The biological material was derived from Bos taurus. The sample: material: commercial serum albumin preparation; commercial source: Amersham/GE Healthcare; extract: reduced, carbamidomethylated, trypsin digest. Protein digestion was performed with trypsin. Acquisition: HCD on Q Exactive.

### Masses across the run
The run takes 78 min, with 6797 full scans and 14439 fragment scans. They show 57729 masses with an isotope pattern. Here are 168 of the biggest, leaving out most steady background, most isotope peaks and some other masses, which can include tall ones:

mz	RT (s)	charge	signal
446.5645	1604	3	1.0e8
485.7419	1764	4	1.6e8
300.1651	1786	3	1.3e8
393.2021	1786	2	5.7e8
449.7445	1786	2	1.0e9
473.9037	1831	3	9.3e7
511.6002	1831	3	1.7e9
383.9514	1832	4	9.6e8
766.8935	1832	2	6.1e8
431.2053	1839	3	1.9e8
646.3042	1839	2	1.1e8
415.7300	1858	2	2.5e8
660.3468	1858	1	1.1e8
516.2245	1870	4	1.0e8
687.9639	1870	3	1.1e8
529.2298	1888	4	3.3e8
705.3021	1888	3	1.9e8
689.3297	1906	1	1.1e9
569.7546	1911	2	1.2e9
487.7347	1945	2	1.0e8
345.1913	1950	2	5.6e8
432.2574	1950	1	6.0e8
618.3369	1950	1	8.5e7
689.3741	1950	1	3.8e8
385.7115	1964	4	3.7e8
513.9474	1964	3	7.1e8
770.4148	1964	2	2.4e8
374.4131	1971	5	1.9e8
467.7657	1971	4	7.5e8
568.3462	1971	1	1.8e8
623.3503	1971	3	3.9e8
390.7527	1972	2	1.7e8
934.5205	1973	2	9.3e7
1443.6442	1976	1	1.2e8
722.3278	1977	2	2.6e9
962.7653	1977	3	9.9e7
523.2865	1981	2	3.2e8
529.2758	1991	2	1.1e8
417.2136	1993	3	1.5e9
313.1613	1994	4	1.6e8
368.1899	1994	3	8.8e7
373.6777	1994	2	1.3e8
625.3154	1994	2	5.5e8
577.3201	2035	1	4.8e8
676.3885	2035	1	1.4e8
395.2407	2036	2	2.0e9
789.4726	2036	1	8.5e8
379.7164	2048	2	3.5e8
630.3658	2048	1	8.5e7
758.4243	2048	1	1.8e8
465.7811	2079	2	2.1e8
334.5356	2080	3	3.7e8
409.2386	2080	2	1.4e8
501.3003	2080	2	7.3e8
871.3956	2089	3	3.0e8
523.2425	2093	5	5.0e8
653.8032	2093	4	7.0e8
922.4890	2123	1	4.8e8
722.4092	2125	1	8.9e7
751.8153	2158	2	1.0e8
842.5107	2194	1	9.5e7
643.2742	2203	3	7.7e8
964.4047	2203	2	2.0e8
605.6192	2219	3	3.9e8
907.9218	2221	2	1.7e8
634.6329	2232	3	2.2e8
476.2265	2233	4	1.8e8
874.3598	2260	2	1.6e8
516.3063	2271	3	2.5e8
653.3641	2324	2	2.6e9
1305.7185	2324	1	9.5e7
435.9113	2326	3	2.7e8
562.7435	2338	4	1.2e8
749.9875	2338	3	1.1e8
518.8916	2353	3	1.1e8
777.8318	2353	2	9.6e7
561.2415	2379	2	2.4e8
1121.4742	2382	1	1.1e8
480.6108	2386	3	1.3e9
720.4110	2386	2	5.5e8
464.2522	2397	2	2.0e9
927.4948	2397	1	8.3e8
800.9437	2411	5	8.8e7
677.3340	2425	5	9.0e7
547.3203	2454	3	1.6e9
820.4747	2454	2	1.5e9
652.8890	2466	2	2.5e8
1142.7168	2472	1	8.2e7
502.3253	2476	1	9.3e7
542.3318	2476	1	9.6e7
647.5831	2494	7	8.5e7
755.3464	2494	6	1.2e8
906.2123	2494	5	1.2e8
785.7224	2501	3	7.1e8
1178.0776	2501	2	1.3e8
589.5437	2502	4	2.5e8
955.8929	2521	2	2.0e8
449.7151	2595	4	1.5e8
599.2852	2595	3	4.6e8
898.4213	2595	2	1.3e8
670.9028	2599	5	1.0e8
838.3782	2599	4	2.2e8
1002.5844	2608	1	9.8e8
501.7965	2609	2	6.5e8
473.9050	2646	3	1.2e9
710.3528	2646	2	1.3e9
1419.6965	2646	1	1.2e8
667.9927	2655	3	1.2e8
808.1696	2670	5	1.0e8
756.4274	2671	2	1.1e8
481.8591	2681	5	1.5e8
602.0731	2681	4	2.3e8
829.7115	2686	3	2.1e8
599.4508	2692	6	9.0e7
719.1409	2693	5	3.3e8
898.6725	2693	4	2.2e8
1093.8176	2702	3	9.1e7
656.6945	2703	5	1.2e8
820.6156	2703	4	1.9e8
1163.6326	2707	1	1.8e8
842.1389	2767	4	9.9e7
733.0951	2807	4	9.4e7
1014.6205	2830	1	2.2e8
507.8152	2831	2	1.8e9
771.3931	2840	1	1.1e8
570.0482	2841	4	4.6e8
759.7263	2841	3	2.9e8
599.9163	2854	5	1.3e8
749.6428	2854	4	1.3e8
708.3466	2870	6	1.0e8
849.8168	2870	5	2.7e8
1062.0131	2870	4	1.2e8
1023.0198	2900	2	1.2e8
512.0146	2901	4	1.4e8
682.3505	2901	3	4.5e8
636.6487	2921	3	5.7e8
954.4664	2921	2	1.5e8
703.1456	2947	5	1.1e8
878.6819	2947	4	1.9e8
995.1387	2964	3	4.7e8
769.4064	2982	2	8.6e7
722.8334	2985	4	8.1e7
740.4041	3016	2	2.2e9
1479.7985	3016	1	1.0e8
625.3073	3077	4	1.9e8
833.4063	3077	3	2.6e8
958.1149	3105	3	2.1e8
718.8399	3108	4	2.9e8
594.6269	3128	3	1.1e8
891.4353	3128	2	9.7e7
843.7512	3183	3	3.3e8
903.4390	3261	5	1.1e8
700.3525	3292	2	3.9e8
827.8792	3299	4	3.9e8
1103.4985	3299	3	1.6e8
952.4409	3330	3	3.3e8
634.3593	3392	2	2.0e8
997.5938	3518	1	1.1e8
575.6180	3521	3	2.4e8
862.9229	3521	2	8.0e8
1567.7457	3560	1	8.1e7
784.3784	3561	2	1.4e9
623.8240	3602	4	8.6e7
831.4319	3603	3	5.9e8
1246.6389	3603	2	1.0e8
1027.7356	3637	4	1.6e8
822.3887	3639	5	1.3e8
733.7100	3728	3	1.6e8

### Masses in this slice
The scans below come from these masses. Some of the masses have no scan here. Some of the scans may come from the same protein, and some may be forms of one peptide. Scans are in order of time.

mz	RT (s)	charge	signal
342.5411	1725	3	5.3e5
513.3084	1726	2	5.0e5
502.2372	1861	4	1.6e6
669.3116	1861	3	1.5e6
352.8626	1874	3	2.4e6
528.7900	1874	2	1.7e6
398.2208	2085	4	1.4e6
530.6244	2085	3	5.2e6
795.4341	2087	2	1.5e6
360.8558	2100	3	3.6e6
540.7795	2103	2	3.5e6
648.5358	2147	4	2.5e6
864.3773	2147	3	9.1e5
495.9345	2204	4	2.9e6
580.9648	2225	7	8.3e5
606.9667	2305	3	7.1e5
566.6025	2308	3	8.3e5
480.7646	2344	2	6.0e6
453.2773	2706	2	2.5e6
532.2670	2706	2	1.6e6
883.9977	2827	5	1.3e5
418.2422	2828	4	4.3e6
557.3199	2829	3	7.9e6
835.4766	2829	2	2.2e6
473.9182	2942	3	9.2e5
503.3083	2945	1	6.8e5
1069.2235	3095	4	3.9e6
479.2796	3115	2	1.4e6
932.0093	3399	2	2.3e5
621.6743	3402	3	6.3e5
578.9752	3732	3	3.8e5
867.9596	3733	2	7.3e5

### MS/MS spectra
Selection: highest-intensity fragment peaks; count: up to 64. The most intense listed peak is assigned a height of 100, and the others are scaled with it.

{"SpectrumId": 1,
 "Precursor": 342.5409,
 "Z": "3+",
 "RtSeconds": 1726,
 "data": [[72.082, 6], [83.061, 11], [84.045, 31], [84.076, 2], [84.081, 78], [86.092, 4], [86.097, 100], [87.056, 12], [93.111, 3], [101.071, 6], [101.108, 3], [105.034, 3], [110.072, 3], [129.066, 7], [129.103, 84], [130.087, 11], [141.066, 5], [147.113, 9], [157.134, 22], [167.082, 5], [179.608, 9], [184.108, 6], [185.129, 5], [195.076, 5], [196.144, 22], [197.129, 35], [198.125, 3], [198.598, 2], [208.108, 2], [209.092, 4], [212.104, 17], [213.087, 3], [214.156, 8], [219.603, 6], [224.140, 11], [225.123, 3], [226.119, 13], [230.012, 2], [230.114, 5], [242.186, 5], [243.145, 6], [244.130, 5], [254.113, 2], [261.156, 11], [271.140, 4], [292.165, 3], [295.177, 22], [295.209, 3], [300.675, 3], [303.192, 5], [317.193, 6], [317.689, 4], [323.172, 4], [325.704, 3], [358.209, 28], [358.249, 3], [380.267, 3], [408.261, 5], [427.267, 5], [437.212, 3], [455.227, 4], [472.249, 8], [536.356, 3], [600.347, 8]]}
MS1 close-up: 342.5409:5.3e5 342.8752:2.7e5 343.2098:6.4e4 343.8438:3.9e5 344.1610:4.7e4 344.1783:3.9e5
Suggested sequence: QLALKNPNK
Est. probability: 99%
Peak labels:
* 147.113 = y_1
* 261.156 = y_2
* 358.209 = y_3
* 179.608 = y_3++
* 472.249 = y_4
* 600.347 = y_5
* 300.675 = y_5++
* 129.103 = y_1-H2O
* 130.087 = y_1-NH3
* 243.145 = y_2-H2O
* 244.130 = y_2-NH3
* 455.227 = y_4-NH3
* 292.165 = y_5-NH3++
* 224.140 = b_2-H2O
* 225.123 = b_2-NH3
* 295.177 = b_3-H2O
* 408.261 = b_4-H2O
* 536.356 = b_5-H2O
* 325.704 = b_6-H2O++
* 101.071 = a_1
* 214.156 = a_2
* 427.267 = int(ALKN)
* 84.045 = imm Q-NH3
* 84.081 = imm K-NH3
* 86.097 = imm L/I
* 87.056 = imm N
* 101.108 = imm K

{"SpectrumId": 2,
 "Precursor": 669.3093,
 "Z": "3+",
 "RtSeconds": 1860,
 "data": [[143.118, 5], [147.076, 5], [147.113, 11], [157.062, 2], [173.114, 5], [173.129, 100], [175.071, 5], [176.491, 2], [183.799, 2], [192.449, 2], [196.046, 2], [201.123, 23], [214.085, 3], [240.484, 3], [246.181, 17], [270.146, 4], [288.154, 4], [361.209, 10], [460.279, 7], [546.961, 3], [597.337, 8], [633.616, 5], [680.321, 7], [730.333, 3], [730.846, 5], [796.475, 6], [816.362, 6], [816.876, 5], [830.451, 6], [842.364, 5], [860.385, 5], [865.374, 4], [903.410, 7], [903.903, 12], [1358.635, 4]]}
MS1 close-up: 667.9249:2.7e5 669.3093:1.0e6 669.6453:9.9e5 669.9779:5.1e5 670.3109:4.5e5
Suggested sequence: SLSSGDTGEC[Carbamidomethyl]TDKAHVDVK
Est. probability: 99%
Peak labels:
* 147.113 = y_1
* 246.181 = y_2
* 361.209 = y_3
* 460.279 = y_4
* 597.337 = y_5
* 796.475 = y_7
* 1358.635 = y_12
* 730.333 = y_13++
* 816.362 = y_15++
* 903.410 = y_17++
* 201.123 = b_2
* 288.154 = b_3
* 270.146 = b_3-H2O
* 173.129 = a_2
* 147.076 = int(SS-CO)
* 157.062 = int(SS-H2O)
* 175.071 = int(SS)

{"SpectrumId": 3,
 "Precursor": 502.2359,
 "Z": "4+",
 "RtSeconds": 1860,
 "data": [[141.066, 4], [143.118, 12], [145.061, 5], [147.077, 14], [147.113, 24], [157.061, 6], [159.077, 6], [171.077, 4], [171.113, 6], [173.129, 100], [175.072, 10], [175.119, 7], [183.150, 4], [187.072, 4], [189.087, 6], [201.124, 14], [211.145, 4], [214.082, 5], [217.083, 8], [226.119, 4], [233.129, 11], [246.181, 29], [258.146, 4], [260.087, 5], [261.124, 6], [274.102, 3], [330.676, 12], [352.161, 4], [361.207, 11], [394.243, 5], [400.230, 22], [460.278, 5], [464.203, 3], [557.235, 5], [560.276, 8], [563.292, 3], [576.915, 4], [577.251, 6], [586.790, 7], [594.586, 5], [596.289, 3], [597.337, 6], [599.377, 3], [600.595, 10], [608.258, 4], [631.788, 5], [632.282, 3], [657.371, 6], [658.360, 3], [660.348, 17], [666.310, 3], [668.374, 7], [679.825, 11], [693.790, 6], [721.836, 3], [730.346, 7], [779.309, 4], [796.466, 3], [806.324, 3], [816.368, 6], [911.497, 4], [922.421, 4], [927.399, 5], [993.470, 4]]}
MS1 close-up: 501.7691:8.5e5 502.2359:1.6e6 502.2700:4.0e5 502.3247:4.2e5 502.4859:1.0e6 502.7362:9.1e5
The same neutral mass as scan 2, at another charge and at about the same time. The peaks in common include scan 2's y_1, y_2, y_3, y_4, y_5, y_7, y_13++ and y_15++.
Suggested sequence: SLSSGDTGEC[Carbamidomethyl]TDKAHVDVK
Est. probability: 99%
Peak labels:
* 147.113 = y_1
* 246.181 = y_2
* 361.207 = y_3
* 460.278 = y_4
* 597.337 = y_5
* 668.374 = y_6
* 796.466 = y_7
* 911.497 = y_8
* 586.790 = y_10++
* 679.825 = y_12++
* 730.346 = y_13++
* 816.368 = y_15++
* 201.124 = b_2
* 721.836 = y_13-NH3++
* 173.129 = a_2
* 141.066 = int(TG-H2O)
* 145.061 = int(SG)
* 147.077 = int(SS-CO)
* 157.061 = int(SS-H2O)
* 159.077 = int(TG)
* 175.072 = int(SS)
* 187.072 = int(GE)
* 189.087 = int(DT-CO)
* 217.083 = int(DT)
* 260.087 = int(SGD)
* 274.102 = int(GDT)
* 352.161 = int(HVD)

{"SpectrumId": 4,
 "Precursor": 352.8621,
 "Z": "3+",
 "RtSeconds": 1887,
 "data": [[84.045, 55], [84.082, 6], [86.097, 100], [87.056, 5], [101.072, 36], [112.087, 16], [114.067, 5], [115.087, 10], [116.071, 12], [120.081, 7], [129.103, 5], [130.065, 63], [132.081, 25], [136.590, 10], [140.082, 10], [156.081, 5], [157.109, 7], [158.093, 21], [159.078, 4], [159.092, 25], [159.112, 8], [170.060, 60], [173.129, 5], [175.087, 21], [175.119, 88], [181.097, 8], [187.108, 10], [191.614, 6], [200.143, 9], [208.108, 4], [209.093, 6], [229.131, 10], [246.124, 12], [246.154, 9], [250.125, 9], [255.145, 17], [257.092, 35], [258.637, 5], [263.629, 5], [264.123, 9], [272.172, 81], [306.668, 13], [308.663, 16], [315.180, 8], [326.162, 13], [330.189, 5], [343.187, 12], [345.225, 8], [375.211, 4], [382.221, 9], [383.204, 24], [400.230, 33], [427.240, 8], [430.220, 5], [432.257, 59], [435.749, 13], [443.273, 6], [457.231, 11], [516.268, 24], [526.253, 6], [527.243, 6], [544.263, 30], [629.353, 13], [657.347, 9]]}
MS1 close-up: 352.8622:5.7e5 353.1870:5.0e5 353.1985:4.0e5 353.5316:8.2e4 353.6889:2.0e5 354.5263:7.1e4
Suggested sequence: WRNSLQPR
Est. probability: 99%
Peak labels:
* 175.119 = y_1
* 272.172 = y_2
* 136.590 = y_2++
* 400.230 = y_3
* 435.749 = y_7++
* 343.187 = b_2
* 457.231 = b_3
* 544.263 = b_4
* 657.347 = b_5
* 157.109 = y_1-H2O
* 158.093 = y_1-NH3
* 255.145 = y_2-NH3
* 382.221 = y_3-H2O
* 383.204 = y_3-NH3
* 427.240 = y_7-NH3++
* 326.162 = b_2-NH3
* 526.253 = b_4-H2O
* 263.629 = b_4-H2O++
* 264.123 = b_4-NH3++
* 516.268 = a_4
* 629.353 = a_5
* 84.045 = imm Q-NH3
* 86.097 = imm L/I
* 87.056 = imm N
* 101.072 = imm Q
* 112.087 = imm R-NH3
* 159.092 = imm W

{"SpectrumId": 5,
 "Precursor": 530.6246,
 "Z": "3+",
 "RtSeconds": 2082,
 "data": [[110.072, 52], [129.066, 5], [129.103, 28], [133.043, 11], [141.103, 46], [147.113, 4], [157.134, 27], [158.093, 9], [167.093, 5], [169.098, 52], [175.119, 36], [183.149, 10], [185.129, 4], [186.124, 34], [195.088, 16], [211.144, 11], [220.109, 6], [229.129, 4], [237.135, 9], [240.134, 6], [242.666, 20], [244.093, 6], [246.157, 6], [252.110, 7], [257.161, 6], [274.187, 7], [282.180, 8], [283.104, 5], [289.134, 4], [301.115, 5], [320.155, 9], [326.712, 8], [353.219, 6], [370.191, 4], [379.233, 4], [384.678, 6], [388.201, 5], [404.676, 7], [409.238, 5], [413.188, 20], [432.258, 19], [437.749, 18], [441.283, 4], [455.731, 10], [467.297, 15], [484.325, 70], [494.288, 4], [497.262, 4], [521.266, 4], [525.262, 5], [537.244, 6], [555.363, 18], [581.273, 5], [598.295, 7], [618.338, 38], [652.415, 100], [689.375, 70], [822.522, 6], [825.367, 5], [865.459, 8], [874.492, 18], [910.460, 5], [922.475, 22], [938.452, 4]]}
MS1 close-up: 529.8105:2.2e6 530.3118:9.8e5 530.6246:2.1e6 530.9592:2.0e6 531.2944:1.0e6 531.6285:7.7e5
Suggested sequence: C[Carbamidomethyl]KVHNEGLPAPIVR
Est. probability: 99%
Peak labels:
* 175.119 = y_1
* 274.187 = y_2
* 484.325 = y_4
* 242.666 = y_4++
* 555.363 = y_5
* 652.415 = y_6
* 326.712 = y_6++
* 822.522 = y_8
* 289.134 = b_2
* 388.201 = b_3
* 525.262 = b_4
* 320.155 = b_5++
* 384.678 = b_6++
* 825.367 = b_7
* 413.188 = b_7++
* 938.452 = b_8
* 158.093 = y_1-NH3
* 257.161 = y_2-NH3
* 467.297 = y_4-NH3
* 370.191 = b_3-H2O
* 404.676 = b_7-NH3++
* 133.043 = a_1
* 910.460 = a_8
* 141.103 = int(PA-CO)
* 169.098 = int(PA)
* 183.149 = int(LP-CO)
* 211.144 = int(LP)
* 237.135 = int(VH)
* 244.093 = int(NE)
* 252.110 = int(HN)
* 282.180 = int(LPA)
* 283.104 = int(NEG-H2O)
* 301.115 = int(NEG)
* 379.233 = int(LPAP)
* 110.072 = imm H

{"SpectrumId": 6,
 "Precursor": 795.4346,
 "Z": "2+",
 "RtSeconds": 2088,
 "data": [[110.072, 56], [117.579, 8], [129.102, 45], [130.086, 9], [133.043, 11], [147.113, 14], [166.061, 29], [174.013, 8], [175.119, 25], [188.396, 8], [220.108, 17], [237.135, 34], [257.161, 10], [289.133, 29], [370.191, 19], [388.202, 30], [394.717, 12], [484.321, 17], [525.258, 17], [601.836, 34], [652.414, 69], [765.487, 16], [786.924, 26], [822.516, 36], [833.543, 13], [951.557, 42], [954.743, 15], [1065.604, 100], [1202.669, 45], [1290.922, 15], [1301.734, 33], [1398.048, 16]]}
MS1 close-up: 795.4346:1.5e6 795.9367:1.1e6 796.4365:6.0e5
Same neutral mass as scan 5, at another charge and at about the same time. The peaks in common include that scan's b_2, b_3, b_4, y_1, y_4, y_6 and y_8.
Suggested sequence: C[Carbamidomethyl]KVHNEGLPAPIVR
Est. probability: 99%
Peak labels:
* 175.119 = y_1
* 484.321 = y_4
* 652.414 = y_6
* 765.487 = y_7
* 822.516 = y_8
* 951.557 = y_9
* 1065.604 = y_10
* 1202.669 = y_11
* 601.836 = y_11++
* 1301.734 = y_12
* 289.133 = b_2
* 388.202 = b_3
* 525.258 = b_4
* 257.161 = y_2-NH3
* 370.191 = b_3-H2O
* 133.043 = a_1
* 786.924 = p-NH3++
* 237.135 = int(VH)
* 110.072 = imm H

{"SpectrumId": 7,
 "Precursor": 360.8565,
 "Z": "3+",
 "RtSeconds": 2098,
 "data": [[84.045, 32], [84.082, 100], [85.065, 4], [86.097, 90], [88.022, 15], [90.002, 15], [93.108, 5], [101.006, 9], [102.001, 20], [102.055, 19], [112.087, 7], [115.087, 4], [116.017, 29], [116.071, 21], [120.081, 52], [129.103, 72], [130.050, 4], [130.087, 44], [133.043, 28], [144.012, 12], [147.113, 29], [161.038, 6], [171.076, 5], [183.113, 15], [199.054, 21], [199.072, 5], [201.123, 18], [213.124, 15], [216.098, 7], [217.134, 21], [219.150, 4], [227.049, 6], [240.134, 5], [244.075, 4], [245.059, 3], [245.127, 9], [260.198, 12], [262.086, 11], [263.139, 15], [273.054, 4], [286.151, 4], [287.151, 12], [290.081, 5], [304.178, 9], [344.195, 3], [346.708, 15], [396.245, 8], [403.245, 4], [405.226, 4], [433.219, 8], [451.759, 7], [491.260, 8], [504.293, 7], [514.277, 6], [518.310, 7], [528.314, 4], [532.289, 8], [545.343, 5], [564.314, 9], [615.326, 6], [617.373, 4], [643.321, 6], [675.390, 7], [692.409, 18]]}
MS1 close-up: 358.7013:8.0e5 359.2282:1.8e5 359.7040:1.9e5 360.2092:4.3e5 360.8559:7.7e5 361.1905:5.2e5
Suggested sequence: C[Carbamidomethyl]EVFRELK
Est. probability: 99%
Peak labels:
* 147.113 = y_1
* 260.198 = y_2
* 545.343 = y_4
* 692.409 = y_5
* 346.708 = y_5++
* 396.245 = y_6++
* 290.081 = b_2
* 129.103 = y_1-H2O
* 130.087 = y_1-NH3
* 528.314 = y_4-NH3
* 675.390 = y_5-NH3
* 451.759 = y_7-H2O++
* 133.043 = a_1
* 262.086 = a_2
* 403.245 = int(VFR)
* 433.219 = int(FRE)
* 532.289 = int(EVFR)
* 84.045 = imm E-H2O
* 84.082 = imm K-NH3
* 86.097 = imm L/I
* 102.055 = imm E
* 112.087 = imm R-NH3
* 120.081 = imm F

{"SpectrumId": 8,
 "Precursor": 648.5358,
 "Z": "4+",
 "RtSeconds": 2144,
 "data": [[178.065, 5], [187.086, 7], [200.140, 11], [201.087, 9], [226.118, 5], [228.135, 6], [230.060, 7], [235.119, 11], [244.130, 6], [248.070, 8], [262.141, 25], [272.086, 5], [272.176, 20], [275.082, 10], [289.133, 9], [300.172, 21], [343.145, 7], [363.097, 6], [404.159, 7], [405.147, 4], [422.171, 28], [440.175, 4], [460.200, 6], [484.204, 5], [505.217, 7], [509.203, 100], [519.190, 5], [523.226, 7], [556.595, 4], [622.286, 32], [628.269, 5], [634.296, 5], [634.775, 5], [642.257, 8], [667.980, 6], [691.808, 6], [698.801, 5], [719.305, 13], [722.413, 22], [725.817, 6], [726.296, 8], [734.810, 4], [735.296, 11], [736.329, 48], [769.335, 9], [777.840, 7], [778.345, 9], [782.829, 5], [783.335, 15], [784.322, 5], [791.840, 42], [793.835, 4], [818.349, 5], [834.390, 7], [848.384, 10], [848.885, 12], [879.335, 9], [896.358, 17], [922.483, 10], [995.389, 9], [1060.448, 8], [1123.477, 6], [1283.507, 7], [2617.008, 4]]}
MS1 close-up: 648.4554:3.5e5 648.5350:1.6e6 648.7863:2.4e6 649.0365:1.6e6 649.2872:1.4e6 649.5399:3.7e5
Suggested sequence: IWC[Carbamidomethyl]KDDQNPHSSNIC[Carbamidomethyl]NISC[Carbamidomethyl]DK
Est. probability: 99%
Peak labels:
* 262.141 = y_2
* 422.171 = y_3
* 509.203 = y_4
* 622.286 = y_5
* 736.329 = y_6
* 896.358 = y_7
* 505.217 = y_8++
* 1123.477 = y_9
* 300.172 = b_2
* 460.200 = b_3
* 818.349 = b_6
* 1060.448 = b_8
* 734.810 = b_12++
* 791.840 = b_13++
* 848.384 = b_14++
* 244.130 = y_2-H2O
* 404.159 = y_3-H2O
* 405.147 = y_3-NH3
* 719.305 = y_6-NH3
* 879.335 = y_7-NH3
* 440.175 = y_7-NH3++
* 725.817 = b_12-H2O++
* 726.296 = b_12-NH3++
* 782.829 = b_13-H2O++
* 783.335 = b_13-NH3++
* 272.176 = a_2
* 200.140 = int(NI-CO)
* 228.135 = int(NI)
* 230.060 = int(SC[Carbamidomethyl]-H2O)
* 235.119 = int(PH)
* 248.070 = int(SC[Carbamidomethyl])
* 275.082 = int(C[Carbamidomethyl]N)
* 289.133 = int(C[Carbamidomethyl]K)
* 363.097 = int(SC[Carbamidomethyl]D)
* 519.190 = int(C[Carbamidomethyl]KDD)
* 523.226 = int(PHSSN)
* 848.885 = b_14++ isotope

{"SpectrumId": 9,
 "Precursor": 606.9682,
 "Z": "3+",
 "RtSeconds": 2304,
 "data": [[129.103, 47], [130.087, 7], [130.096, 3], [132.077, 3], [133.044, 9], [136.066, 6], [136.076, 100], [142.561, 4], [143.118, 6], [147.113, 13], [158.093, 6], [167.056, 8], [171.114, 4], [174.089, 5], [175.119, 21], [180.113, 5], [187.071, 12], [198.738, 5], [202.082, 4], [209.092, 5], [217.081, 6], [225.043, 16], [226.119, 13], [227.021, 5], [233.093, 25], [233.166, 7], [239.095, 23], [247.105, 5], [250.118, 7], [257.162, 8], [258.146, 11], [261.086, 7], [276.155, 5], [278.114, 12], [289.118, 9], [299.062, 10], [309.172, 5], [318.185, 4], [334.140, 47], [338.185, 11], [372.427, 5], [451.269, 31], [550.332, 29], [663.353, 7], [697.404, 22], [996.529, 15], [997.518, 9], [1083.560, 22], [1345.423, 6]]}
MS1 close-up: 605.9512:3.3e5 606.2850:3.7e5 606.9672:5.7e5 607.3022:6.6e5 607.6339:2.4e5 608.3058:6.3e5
Suggested sequence: YNSENKSGNQFVLYR
Est. probability: 99%
Peak labels:
* 175.119 = y_1
* 338.185 = y_2
* 451.269 = y_3
* 550.332 = y_4
* 697.404 = y_5
* 996.529 = y_8
* 1083.560 = y_9
* 663.353 = y_11++
* 278.114 = b_2
* 158.093 = y_1-NH3
* 261.086 = b_2-NH3
* 250.118 = a_2
* 174.089 = int(NS-CO)
* 202.082 = int(NS)
* 217.081 = int(SE)
* 136.076 = imm Y

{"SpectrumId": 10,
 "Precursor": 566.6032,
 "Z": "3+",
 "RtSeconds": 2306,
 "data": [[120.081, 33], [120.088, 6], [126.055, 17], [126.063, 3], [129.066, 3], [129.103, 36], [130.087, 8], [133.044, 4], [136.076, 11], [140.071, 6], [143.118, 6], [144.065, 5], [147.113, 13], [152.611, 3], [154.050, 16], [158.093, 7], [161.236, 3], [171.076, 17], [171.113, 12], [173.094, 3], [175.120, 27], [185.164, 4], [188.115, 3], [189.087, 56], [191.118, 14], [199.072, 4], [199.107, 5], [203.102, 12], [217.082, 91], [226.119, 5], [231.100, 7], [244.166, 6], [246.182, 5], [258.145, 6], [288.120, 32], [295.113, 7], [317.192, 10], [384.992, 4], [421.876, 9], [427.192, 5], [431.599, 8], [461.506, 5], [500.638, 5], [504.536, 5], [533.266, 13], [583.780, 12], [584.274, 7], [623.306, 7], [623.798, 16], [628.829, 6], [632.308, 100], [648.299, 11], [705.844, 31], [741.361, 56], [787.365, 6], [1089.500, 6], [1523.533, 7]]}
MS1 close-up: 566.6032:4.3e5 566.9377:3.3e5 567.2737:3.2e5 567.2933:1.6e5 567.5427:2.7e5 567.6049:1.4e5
Suggested sequence: SEAFPTNFRDSEAAR
Est. probability: 99%
Peak labels:
* 175.120 = y_1
* 317.192 = y_3
* 533.266 = y_5
* 648.299 = y_6
* 583.780 = y_10++
* 632.308 = y_11++
* 705.844 = y_12++
* 741.361 = y_13++
* 217.082 = b_2
* 288.120 = b_3
* 158.093 = y_1-NH3
* 787.365 = y_7-NH3
* 623.306 = y_11-H2O++
* 623.798 = y_11-NH3++
* 199.072 = b_2-H2O
* 189.087 = a_2
* 171.113 = int(PT-CO)
* 199.107 = int(PT)
* 120.081 = imm F

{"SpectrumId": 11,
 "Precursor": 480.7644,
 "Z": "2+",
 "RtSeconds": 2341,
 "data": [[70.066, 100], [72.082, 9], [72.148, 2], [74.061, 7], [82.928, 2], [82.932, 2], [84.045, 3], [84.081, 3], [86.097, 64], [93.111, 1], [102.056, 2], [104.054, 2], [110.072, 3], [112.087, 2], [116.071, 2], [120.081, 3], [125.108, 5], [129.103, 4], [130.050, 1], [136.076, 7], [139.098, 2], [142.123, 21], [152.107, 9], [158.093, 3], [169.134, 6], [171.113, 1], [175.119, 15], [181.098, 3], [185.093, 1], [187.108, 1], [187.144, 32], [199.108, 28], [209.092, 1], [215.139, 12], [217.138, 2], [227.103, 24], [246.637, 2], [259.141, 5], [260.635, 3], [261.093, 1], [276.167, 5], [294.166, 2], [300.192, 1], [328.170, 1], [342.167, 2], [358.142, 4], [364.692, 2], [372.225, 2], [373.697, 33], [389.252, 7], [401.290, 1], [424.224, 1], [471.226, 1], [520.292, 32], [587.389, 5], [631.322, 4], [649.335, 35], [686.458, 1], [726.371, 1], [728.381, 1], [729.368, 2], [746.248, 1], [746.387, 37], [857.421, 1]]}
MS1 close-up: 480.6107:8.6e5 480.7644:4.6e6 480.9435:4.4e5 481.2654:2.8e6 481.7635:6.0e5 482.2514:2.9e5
Suggested sequence: LTPEMLTR
Est. probability: 99%
Peak labels:
* 175.119 = y_1
* 276.167 = y_2
* 389.252 = y_3
* 520.292 = y_4
* 649.335 = y_5
* 746.387 = y_6
* 373.697 = y_6++
* 424.224 = y_7++
* 215.139 = b_2
* 158.093 = y_1-NH3
* 259.141 = y_2-NH3
* 372.225 = y_3-NH3
* 631.322 = y_5-H2O
* 728.381 = y_6-H2O
* 729.368 = y_6-NH3
* 364.692 = y_6-H2O++
* 187.144 = a_2
* 171.113 = int(TP-CO)
* 181.098 = int(TP-H2O)
* 199.108 = int(TP)
* 209.092 = int(PE-H2O)
* 227.103 = int(PE)
* 261.093 = int(EM)
* 358.142 = int(PEM)
* 471.226 = int(PEML)
* 70.066 = imm P
* 74.061 = imm T
* 84.045 = imm E-H2O
* 86.097 = imm L/I
* 102.056 = imm E
* 104.054 = imm M
* 112.087 = imm R-NH3

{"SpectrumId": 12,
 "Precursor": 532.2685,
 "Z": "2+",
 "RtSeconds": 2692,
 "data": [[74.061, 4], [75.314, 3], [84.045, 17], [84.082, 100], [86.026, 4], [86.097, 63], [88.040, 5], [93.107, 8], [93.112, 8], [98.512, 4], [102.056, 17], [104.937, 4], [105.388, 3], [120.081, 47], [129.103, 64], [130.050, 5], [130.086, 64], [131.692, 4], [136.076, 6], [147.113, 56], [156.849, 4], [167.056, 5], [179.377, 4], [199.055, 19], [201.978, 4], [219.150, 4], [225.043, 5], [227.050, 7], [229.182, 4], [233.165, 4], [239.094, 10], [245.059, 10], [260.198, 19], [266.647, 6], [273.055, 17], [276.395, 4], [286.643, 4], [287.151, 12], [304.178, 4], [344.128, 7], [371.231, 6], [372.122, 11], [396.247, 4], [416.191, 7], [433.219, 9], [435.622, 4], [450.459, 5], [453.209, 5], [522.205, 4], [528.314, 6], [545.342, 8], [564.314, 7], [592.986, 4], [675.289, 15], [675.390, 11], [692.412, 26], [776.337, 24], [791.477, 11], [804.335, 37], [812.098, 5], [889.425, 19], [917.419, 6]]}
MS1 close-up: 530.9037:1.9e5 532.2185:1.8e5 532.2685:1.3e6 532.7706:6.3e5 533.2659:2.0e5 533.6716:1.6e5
Against scan 7, the neutral mass is about 17.03 Da lighter. Recurring here: that scan's y_1, y_2, y_4, y_5 and y_6++. Moved by the same mass: scan 7's b_2 to 273.055.
Suggested sequence: C[Pyro-carbamidomethyl]EVFRELK
Est. probability: 75%
Peak labels:
* 147.113 = y_1
* 260.198 = y_2
* 545.342 = y_4
* 692.412 = y_5
* 791.477 = y_6
* 396.247 = y_6++
* 273.055 = b_2
* 372.122 = b_3
* 675.289 = b_5
* 804.335 = b_6
* 917.419 = b_7
* 129.103 = y_1-H2O
* 130.086 = y_1-NH3
* 371.231 = y_3-H2O
* 528.314 = y_4-NH3
* 675.390 = y_5-NH3
* 245.059 = a_2
* 344.128 = a_3
* 776.337 = a_6
* 889.425 = a_7
* 304.178 = int(FR)
* 433.219 = int(FRE)
* 84.045 = imm E-H2O
* 84.082 = imm K-NH3
* 86.097 = imm L/I
* 102.056 = imm E
* 120.081 = imm F

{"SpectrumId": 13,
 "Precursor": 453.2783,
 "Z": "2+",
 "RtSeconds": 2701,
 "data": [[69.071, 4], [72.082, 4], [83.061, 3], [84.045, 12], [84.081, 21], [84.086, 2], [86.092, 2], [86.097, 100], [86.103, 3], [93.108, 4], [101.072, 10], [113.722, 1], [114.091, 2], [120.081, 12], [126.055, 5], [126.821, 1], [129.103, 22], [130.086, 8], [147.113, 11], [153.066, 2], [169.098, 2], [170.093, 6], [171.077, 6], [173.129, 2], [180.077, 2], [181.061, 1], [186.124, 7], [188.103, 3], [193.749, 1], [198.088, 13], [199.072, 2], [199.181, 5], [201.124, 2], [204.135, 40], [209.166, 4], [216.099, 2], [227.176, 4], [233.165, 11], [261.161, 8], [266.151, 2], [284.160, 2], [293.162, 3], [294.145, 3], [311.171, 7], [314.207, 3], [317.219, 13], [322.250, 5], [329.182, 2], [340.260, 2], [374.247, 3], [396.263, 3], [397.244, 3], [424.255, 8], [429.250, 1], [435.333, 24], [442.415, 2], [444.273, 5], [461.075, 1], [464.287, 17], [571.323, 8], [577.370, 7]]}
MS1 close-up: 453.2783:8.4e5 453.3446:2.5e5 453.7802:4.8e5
Suggested sequence: QSIIFLGK
Est. probability: 99%
Peak labels:
* 147.113 = y_1
* 204.135 = y_2
* 317.219 = y_3
* 464.287 = y_4
* 577.370 = y_5
* 216.099 = b_2
* 329.182 = b_3
* 129.103 = y_1-H2O
* 130.086 = y_1-NH3
* 186.124 = y_2-H2O
* 198.088 = b_2-H2O
* 199.072 = b_2-NH3
* 311.171 = b_3-H2O
* 424.255 = b_4-H2O
* 571.323 = b_5-H2O
* 101.072 = a_1
* 188.103 = a_2
* 444.273 = p-H2O++
* 173.129 = int(SI-CO)
* 199.181 = int(II-CO)
* 201.124 = int(SI)
* 227.176 = int(II)
* 233.165 = int(IF-CO)
* 261.161 = int(IF)
* 314.207 = int(SII)
* 374.247 = int(IIF)
* 84.045 = imm Q-NH3
* 84.081 = imm K-NH3
* 86.097 = imm L/I
* 120.081 = imm F

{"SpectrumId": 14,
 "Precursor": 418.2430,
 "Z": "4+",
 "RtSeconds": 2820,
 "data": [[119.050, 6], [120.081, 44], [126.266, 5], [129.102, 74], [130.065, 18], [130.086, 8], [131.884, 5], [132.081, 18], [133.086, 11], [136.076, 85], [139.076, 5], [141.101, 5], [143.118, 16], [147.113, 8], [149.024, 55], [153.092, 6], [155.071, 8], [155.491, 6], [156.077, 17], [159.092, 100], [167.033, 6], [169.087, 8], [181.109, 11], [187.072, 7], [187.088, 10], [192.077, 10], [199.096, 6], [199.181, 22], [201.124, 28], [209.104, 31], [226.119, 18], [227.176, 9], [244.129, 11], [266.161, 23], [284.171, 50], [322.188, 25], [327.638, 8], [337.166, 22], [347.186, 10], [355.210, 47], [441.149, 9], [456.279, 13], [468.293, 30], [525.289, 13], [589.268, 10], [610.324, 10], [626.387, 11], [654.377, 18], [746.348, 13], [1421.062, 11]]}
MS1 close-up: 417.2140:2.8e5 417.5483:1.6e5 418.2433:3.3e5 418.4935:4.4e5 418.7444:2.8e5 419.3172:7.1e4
Suggested sequence: ILDKVGINYWLAHK
Est. probability: 99%
Peak labels:
* 147.113 = y_1
* 284.171 = y_2
* 355.210 = y_3
* 468.293 = y_4
* 654.377 = y_5
* 227.176 = b_2
* 626.387 = b_6
* 129.102 = y_1-H2O
* 130.086 = y_1-NH3
* 266.161 = y_2-H2O
* 199.181 = a_2
* 322.188 = int(LAH)
* 456.279 = int(LDKV)
* 136.076 = imm Y
* 159.092 = imm W

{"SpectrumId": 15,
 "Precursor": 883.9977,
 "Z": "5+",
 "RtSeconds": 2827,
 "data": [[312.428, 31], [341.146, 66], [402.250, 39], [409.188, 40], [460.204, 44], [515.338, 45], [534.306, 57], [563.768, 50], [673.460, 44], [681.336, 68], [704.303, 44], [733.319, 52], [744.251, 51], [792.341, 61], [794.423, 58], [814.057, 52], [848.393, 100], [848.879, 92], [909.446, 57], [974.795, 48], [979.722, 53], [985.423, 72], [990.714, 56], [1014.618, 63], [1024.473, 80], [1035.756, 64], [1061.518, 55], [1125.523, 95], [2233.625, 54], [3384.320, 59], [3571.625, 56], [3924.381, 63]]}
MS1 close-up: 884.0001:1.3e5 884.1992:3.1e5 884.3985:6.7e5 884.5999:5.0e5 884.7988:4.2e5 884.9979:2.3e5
Suggested sequence: IWC[Carbamidomethyl]KDDQNPHSSNIC[Carbamidomethyl]NISC[Carbamidomethyl]DKFLDDDLTDDIM[Oxidation]C[Carbamidomethyl]VKK
Est. probability: 90%
Peak labels:
* 534.306 = y_4
* 681.336 = y_5
* 794.423 = y_6
* 909.446 = y_7
* 1024.473 = y_8
* 1125.523 = y_9
* 792.341 = y_13++
* 848.879 = y_14++
* 460.204 = b_3
* 848.393 = b_14++
* 985.423 = b_16++

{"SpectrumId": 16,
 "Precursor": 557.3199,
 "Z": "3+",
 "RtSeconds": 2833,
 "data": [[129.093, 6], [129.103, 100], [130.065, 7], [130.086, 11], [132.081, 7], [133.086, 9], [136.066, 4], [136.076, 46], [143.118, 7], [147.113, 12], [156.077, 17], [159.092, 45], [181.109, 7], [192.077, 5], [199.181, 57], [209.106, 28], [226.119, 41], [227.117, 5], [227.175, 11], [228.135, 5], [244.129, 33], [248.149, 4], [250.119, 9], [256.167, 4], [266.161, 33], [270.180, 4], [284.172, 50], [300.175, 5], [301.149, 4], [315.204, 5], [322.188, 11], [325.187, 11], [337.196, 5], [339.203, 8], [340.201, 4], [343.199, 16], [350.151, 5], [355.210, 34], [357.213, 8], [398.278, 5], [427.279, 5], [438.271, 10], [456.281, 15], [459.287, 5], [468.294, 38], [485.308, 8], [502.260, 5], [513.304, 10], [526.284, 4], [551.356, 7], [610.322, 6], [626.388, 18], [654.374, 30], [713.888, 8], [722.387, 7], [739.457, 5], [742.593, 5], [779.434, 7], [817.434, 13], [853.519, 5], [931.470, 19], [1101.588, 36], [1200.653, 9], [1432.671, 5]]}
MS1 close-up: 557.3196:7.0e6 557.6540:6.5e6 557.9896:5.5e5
Same neutral mass as scan 14, at another charge and at about the same time. Recurring here: scan 14's b_2, b_6, y_1, y_2, y_3, y_4 and y_5.
Suggested sequence: ILDKVGINYWLAHK
Est. probability: 99%
Peak labels:
* 147.113 = y_1
* 284.172 = y_2
* 355.210 = y_3
* 468.294 = y_4
* 654.374 = y_5
* 817.434 = y_6
* 931.470 = y_7
* 1101.588 = y_9
* 1200.653 = y_10
* 722.387 = y_12++
* 227.175 = b_2
* 626.388 = b_6
* 853.519 = b_8
* 129.103 = y_1-H2O
* 130.086 = y_1-NH3
* 266.161 = y_2-H2O
* 337.196 = y_3-H2O
* 713.888 = y_12-NH3++
* 551.356 = b_5-H2O
* 199.181 = a_2
* 228.135 = int(IN)
* 244.129 = int(DK)
* 270.180 = int(VGI)
* 322.188 = int(LAH)
* 343.199 = int(DKV)
* 350.151 = int(YW)
* 357.213 = int(LDK)
* 398.278 = int(KVGI)
* 456.281 = int(LDKV)
* 136.076 = imm Y
* 159.092 = imm W

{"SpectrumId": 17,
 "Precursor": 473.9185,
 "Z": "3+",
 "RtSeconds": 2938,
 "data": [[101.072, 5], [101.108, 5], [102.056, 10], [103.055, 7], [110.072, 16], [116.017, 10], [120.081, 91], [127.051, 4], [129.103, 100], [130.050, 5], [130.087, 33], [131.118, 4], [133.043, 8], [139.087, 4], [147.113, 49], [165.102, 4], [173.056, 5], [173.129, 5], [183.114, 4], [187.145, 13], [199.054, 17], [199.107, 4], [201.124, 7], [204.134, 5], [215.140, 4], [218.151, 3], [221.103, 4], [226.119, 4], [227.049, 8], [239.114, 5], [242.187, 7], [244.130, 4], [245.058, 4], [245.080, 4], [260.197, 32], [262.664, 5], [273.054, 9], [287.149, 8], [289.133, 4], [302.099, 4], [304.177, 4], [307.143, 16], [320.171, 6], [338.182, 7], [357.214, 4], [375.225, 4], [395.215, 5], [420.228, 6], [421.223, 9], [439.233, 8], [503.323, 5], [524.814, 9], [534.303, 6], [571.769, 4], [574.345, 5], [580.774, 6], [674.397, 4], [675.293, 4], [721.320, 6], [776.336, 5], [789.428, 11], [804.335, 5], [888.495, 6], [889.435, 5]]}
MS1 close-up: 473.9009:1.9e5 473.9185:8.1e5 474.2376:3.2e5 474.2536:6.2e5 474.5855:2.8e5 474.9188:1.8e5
Suggested sequence: C[Pyro-carbamidomethyl]EVFRELKDLK
Est. probability: 75%
Peak labels:
* 147.113 = y_1
* 260.197 = y_2
* 375.225 = y_3
* 503.323 = y_4
* 524.814 = y_8++
* 574.345 = y_9++
* 273.054 = b_2
* 675.293 = b_5
* 804.335 = b_6
* 580.774 = b_9++
* 129.103 = y_1-H2O
* 130.087 = y_1-NH3
* 242.187 = y_2-H2O
* 357.214 = y_3-H2O
* 571.769 = b_9-H2O++
* 116.017 = a_1
* 245.058 = a_2
* 776.336 = a_6
* 244.130 = int(KD)
* 304.177 = int(FR)
* 101.108 = imm K
* 102.056 = imm E
* 120.081 = imm F

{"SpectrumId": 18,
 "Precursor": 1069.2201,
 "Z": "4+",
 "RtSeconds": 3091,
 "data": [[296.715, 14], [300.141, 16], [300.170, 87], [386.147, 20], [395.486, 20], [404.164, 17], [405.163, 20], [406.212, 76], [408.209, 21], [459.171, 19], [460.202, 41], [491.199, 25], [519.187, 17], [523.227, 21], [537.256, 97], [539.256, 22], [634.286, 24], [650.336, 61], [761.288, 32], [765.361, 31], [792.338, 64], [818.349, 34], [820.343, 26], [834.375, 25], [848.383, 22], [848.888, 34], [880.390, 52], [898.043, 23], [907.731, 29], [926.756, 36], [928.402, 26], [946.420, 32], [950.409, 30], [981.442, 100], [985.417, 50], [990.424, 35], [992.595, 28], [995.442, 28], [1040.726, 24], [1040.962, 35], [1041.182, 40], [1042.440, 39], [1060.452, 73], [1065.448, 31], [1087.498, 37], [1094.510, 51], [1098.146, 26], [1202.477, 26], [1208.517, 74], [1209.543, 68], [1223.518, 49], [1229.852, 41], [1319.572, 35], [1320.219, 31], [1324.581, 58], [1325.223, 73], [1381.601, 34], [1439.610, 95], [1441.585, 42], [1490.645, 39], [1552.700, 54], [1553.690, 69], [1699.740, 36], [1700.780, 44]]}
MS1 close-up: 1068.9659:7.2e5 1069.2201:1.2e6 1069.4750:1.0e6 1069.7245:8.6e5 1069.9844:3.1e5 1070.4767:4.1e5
Suggested sequence: IWC[Carbamidomethyl]KDDQNPHSSNIC[Carbamidomethyl]NISC[Carbamidomethyl]DKFLDDDLTDDIMC[Carbamidomethyl]VK as its M+2 isotope
Est. probability: 90%
Lower-ranked matches: IWC[Carbamidomethyl]KDDQNPHSSNIC[Carbamidomethyl]N[Deamidated]ISC[Carbamidomethyl]DKFLDDDLTDDIMC[Carbamidomethyl]VK as its M+1 isotope (confidence 5%)
Peak labels for the first candidate:
* 406.212 = y_3
* 537.256 = y_4
* 650.336 = y_5
* 765.361 = y_6
* 880.390 = y_7
* 981.442 = y_8
* 1094.510 = y_9
* 1209.543 = y_10
* 1324.581 = y_11
* 1439.610 = y_12
* 1552.700 = y_13
* 1699.740 = y_14
* 300.170 = b_2
* 460.202 = b_3
* 818.349 = b_6
* 946.420 = b_7
* 1060.452 = b_8
* 1381.601 = b_11
* 848.383 = b_14++
* 928.402 = b_15++
* 985.417 = b_16++
* 539.256 = y_9-NH3++
* 1042.440 = b_8-H2O
* 405.163 = int(IMC[Carbamidomethyl])
* 459.171 = int(LDDD)
* 519.187 = int(C[Carbamidomethyl]KDD)
* 523.227 = int(PHSSN)
* 848.888 = b_14++ isotope

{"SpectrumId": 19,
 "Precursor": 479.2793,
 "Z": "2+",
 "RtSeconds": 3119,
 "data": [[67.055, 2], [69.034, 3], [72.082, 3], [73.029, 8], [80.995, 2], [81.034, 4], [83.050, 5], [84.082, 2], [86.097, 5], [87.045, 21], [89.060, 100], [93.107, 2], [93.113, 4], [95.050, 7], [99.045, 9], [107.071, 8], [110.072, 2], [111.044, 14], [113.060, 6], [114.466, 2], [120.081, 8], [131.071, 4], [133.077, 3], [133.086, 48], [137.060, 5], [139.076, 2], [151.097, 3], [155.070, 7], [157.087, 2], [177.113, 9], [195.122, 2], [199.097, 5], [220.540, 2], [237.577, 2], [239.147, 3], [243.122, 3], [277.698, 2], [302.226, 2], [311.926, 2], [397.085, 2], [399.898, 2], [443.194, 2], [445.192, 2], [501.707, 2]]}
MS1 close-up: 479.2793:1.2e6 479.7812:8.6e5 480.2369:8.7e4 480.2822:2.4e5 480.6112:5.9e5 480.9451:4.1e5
Suggested sequence: no peptide assigned

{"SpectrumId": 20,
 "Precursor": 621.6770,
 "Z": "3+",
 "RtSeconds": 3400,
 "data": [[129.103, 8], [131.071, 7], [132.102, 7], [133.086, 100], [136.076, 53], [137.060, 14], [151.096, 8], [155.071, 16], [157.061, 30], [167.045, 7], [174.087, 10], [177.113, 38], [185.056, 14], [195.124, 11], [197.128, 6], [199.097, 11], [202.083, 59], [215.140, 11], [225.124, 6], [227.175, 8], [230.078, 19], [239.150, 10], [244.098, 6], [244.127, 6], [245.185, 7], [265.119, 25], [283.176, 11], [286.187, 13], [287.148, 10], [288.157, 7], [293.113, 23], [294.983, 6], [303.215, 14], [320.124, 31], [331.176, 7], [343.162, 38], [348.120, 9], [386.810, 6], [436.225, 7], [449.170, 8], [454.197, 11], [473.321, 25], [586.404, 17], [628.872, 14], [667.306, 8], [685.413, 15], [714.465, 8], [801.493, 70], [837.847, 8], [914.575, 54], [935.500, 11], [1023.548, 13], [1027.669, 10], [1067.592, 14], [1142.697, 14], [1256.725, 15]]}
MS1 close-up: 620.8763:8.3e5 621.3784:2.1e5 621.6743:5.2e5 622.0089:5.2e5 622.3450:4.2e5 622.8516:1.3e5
Suggested sequence: SNYELNDILSQLGIRK
Est. probability: 99%
Peak labels:
* 303.215 = y_2
* 473.321 = y_4
* 586.404 = y_5
* 714.465 = y_6
* 801.493 = y_7
* 914.575 = y_8
* 1027.669 = y_9
* 1142.697 = y_10
* 1256.725 = y_11
* 628.872 = y_11++
* 685.413 = y_12++
* 202.083 = b_2
* 129.103 = y_1-H2O
* 286.187 = y_2-NH3
* 185.056 = b_2-NH3
* 348.120 = b_3-NH3
* 174.087 = a_2
* 227.175 = int(IL)
* 230.078 = int(ND)
* 265.119 = int(YE-CO)
* 293.113 = int(YE)
* 343.162 = int(LND)
* 136.076 = imm Y

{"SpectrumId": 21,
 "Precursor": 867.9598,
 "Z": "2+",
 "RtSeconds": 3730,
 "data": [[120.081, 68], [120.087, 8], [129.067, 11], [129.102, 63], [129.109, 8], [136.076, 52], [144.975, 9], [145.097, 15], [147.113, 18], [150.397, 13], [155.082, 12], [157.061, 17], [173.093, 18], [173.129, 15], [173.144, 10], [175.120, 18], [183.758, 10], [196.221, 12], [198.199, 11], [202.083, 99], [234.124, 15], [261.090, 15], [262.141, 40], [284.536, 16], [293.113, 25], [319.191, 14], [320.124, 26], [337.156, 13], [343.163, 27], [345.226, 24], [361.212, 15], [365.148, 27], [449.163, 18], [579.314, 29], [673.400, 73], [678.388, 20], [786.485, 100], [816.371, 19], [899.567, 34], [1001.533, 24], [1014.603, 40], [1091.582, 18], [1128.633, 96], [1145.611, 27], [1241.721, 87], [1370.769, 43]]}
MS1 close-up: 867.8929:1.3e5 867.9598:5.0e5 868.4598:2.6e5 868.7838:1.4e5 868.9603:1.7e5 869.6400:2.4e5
Relative to scan 20, this peptide measures about 128.10 Da lighter. The peaks in common include scan 20's b_2. Moved by the same mass: scan 20's y_4 to 345.226 (y_3 here), y_7 to 673.400 (y_6 here), y_8 to 786.485 (y_7 here), y_9 to 899.567 (y_8 here), y_10 to 1014.603 (y_9 here).
Suggested sequence: SNYELNDILSQLGIR
Est. probability: 99%
Peak labels:
* 175.120 = y_1
* 345.226 = y_3
* 673.400 = y_6
* 786.485 = y_7
* 899.567 = y_8
* 1014.603 = y_9
* 1128.633 = y_10
* 1241.721 = y_11
* 1370.769 = y_12
* 202.083 = b_2
* 365.148 = b_3
* 337.156 = a_3
* 293.113 = int(YE)
* 343.163 = int(LND)
* 136.076 = imm Y

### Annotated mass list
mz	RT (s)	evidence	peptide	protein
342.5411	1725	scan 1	QLALKNPNK	SERPINA3-3 (or a close relative)
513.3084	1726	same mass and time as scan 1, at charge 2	QLALKNPNK	SERPINA3-3 (or a close relative)
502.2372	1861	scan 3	SLSSGDTGEC[Carbamidomethyl]TDKAHVDVK	KNG2 (or a close relative)
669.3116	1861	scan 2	SLSSGDTGEC[Carbamidomethyl]TDKAHVDVK	KNG2 (or a close relative)
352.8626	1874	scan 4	WRNSLQPR	SERPINA3-3 (or a close relative)
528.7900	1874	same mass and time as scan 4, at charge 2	WRNSLQPR	SERPINA3-3 (or a close relative)
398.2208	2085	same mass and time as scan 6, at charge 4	C[Carbamidomethyl]KVHNEGLPAPIVR	Ig-like domain-containing protein (A0A3Q1M3L6)
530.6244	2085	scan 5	C[Carbamidomethyl]KVHNEGLPAPIVR	Ig-like domain-containing protein (A0A3Q1M3L6)
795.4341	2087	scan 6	C[Carbamidomethyl]KVHNEGLPAPIVR	Ig-like domain-containing protein (A0A3Q1M3L6)
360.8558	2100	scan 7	C[Carbamidomethyl]EVFRELK	LALBA
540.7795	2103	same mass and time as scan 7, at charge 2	C[Carbamidomethyl]EVFRELK	LALBA
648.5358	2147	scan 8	IWC[Carbamidomethyl]KDDQNPHSSNIC[Carbamidomethyl]NISC[Carbamidomethyl]DK	LALBA
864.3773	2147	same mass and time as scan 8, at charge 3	IWC[Carbamidomethyl]KDDQNPHSSNIC[Carbamidomethyl]NISC[Carbamidomethyl]DK	LALBA
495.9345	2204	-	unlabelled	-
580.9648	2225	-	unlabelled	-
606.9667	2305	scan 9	YNSENKSGNQFVLYR	KNG2 (or a close relative)
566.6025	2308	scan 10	SEAFPTNFRDSEAAR	SERPINA3-2 (or a close relative)
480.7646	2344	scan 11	LTPEMLTR	SERPINA3-3 (or a close relative)
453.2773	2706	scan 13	QSIIFLGK	SERPINA3-3 (or a close relative)
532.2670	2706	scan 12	C[Pyro-carbamidomethyl]EVFRELK (uncertain)	LALBA, if the peptide is right
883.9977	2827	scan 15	IWC[Carbamidomethyl]KDDQNPHSSNIC[Carbamidomethyl]NISC[Carbamidomethyl]DKFLDDDLTDDIM[Oxidation]C[Carbamidomethyl]VKK	LALBA
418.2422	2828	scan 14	ILDKVGINYWLAHK	LALBA
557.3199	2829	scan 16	ILDKVGINYWLAHK	LALBA
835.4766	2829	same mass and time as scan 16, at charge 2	ILDKVGINYWLAHK	LALBA
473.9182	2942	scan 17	C[Pyro-carbamidomethyl]EVFRELKDLK (uncertain)	LALBA, if the peptide is right
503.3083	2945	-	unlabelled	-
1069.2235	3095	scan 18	IWC[Carbamidomethyl]KDDQNPHSSNIC[Carbamidomethyl]NISC[Carbamidomethyl]DKFLDDDLTDDIMC[Carbamidomethyl]VK as its M+2 isotope	LALBA
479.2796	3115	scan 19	unlabelled	-
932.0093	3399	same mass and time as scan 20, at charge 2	SNYELNDILSQLGIRK	SERPINA3-2 (or a close relative)
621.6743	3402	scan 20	SNYELNDILSQLGIRK	SERPINA3-2 (or a close relative)
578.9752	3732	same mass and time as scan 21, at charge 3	SNYELNDILSQLGIR	SERPINA3-2 (or a close relative)
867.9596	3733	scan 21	SNYELNDILSQLGIR	SERPINA3-2 (or a close relative)

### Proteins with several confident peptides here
- Scans 1, 4, 11 and 13: 4 peptides of Serpin A3-3 (SERPINA3-3, Q3ZEJ6). These scans cover residues 57-65, 284-299 and 397-404 of its 411 residues. Each could also come from a close relative.
- Scans 2, 3 and 9: 2 peptides of Kininogen-2 (KNG2, P01045). These scans cover residues 43-57 and 219-237 of its 619 residues. Each could also come from a close relative.
- Scans 7, 8, 14, 15, 16 and 18: 5 peptides of Alpha-lactalbumin (LALBA, P00711). These scans cover residues 25-32 and 78-127 of its 142 residues. Scans 12 and 17 may belong here too.
- Scans 10, 20 and 21: 3 peptides of Serpin A3-2 (SERPINA3-2, A2I7M9). These scans cover residues 157-171 and 313-328 of its 411 residues. Each could also come from a close relative.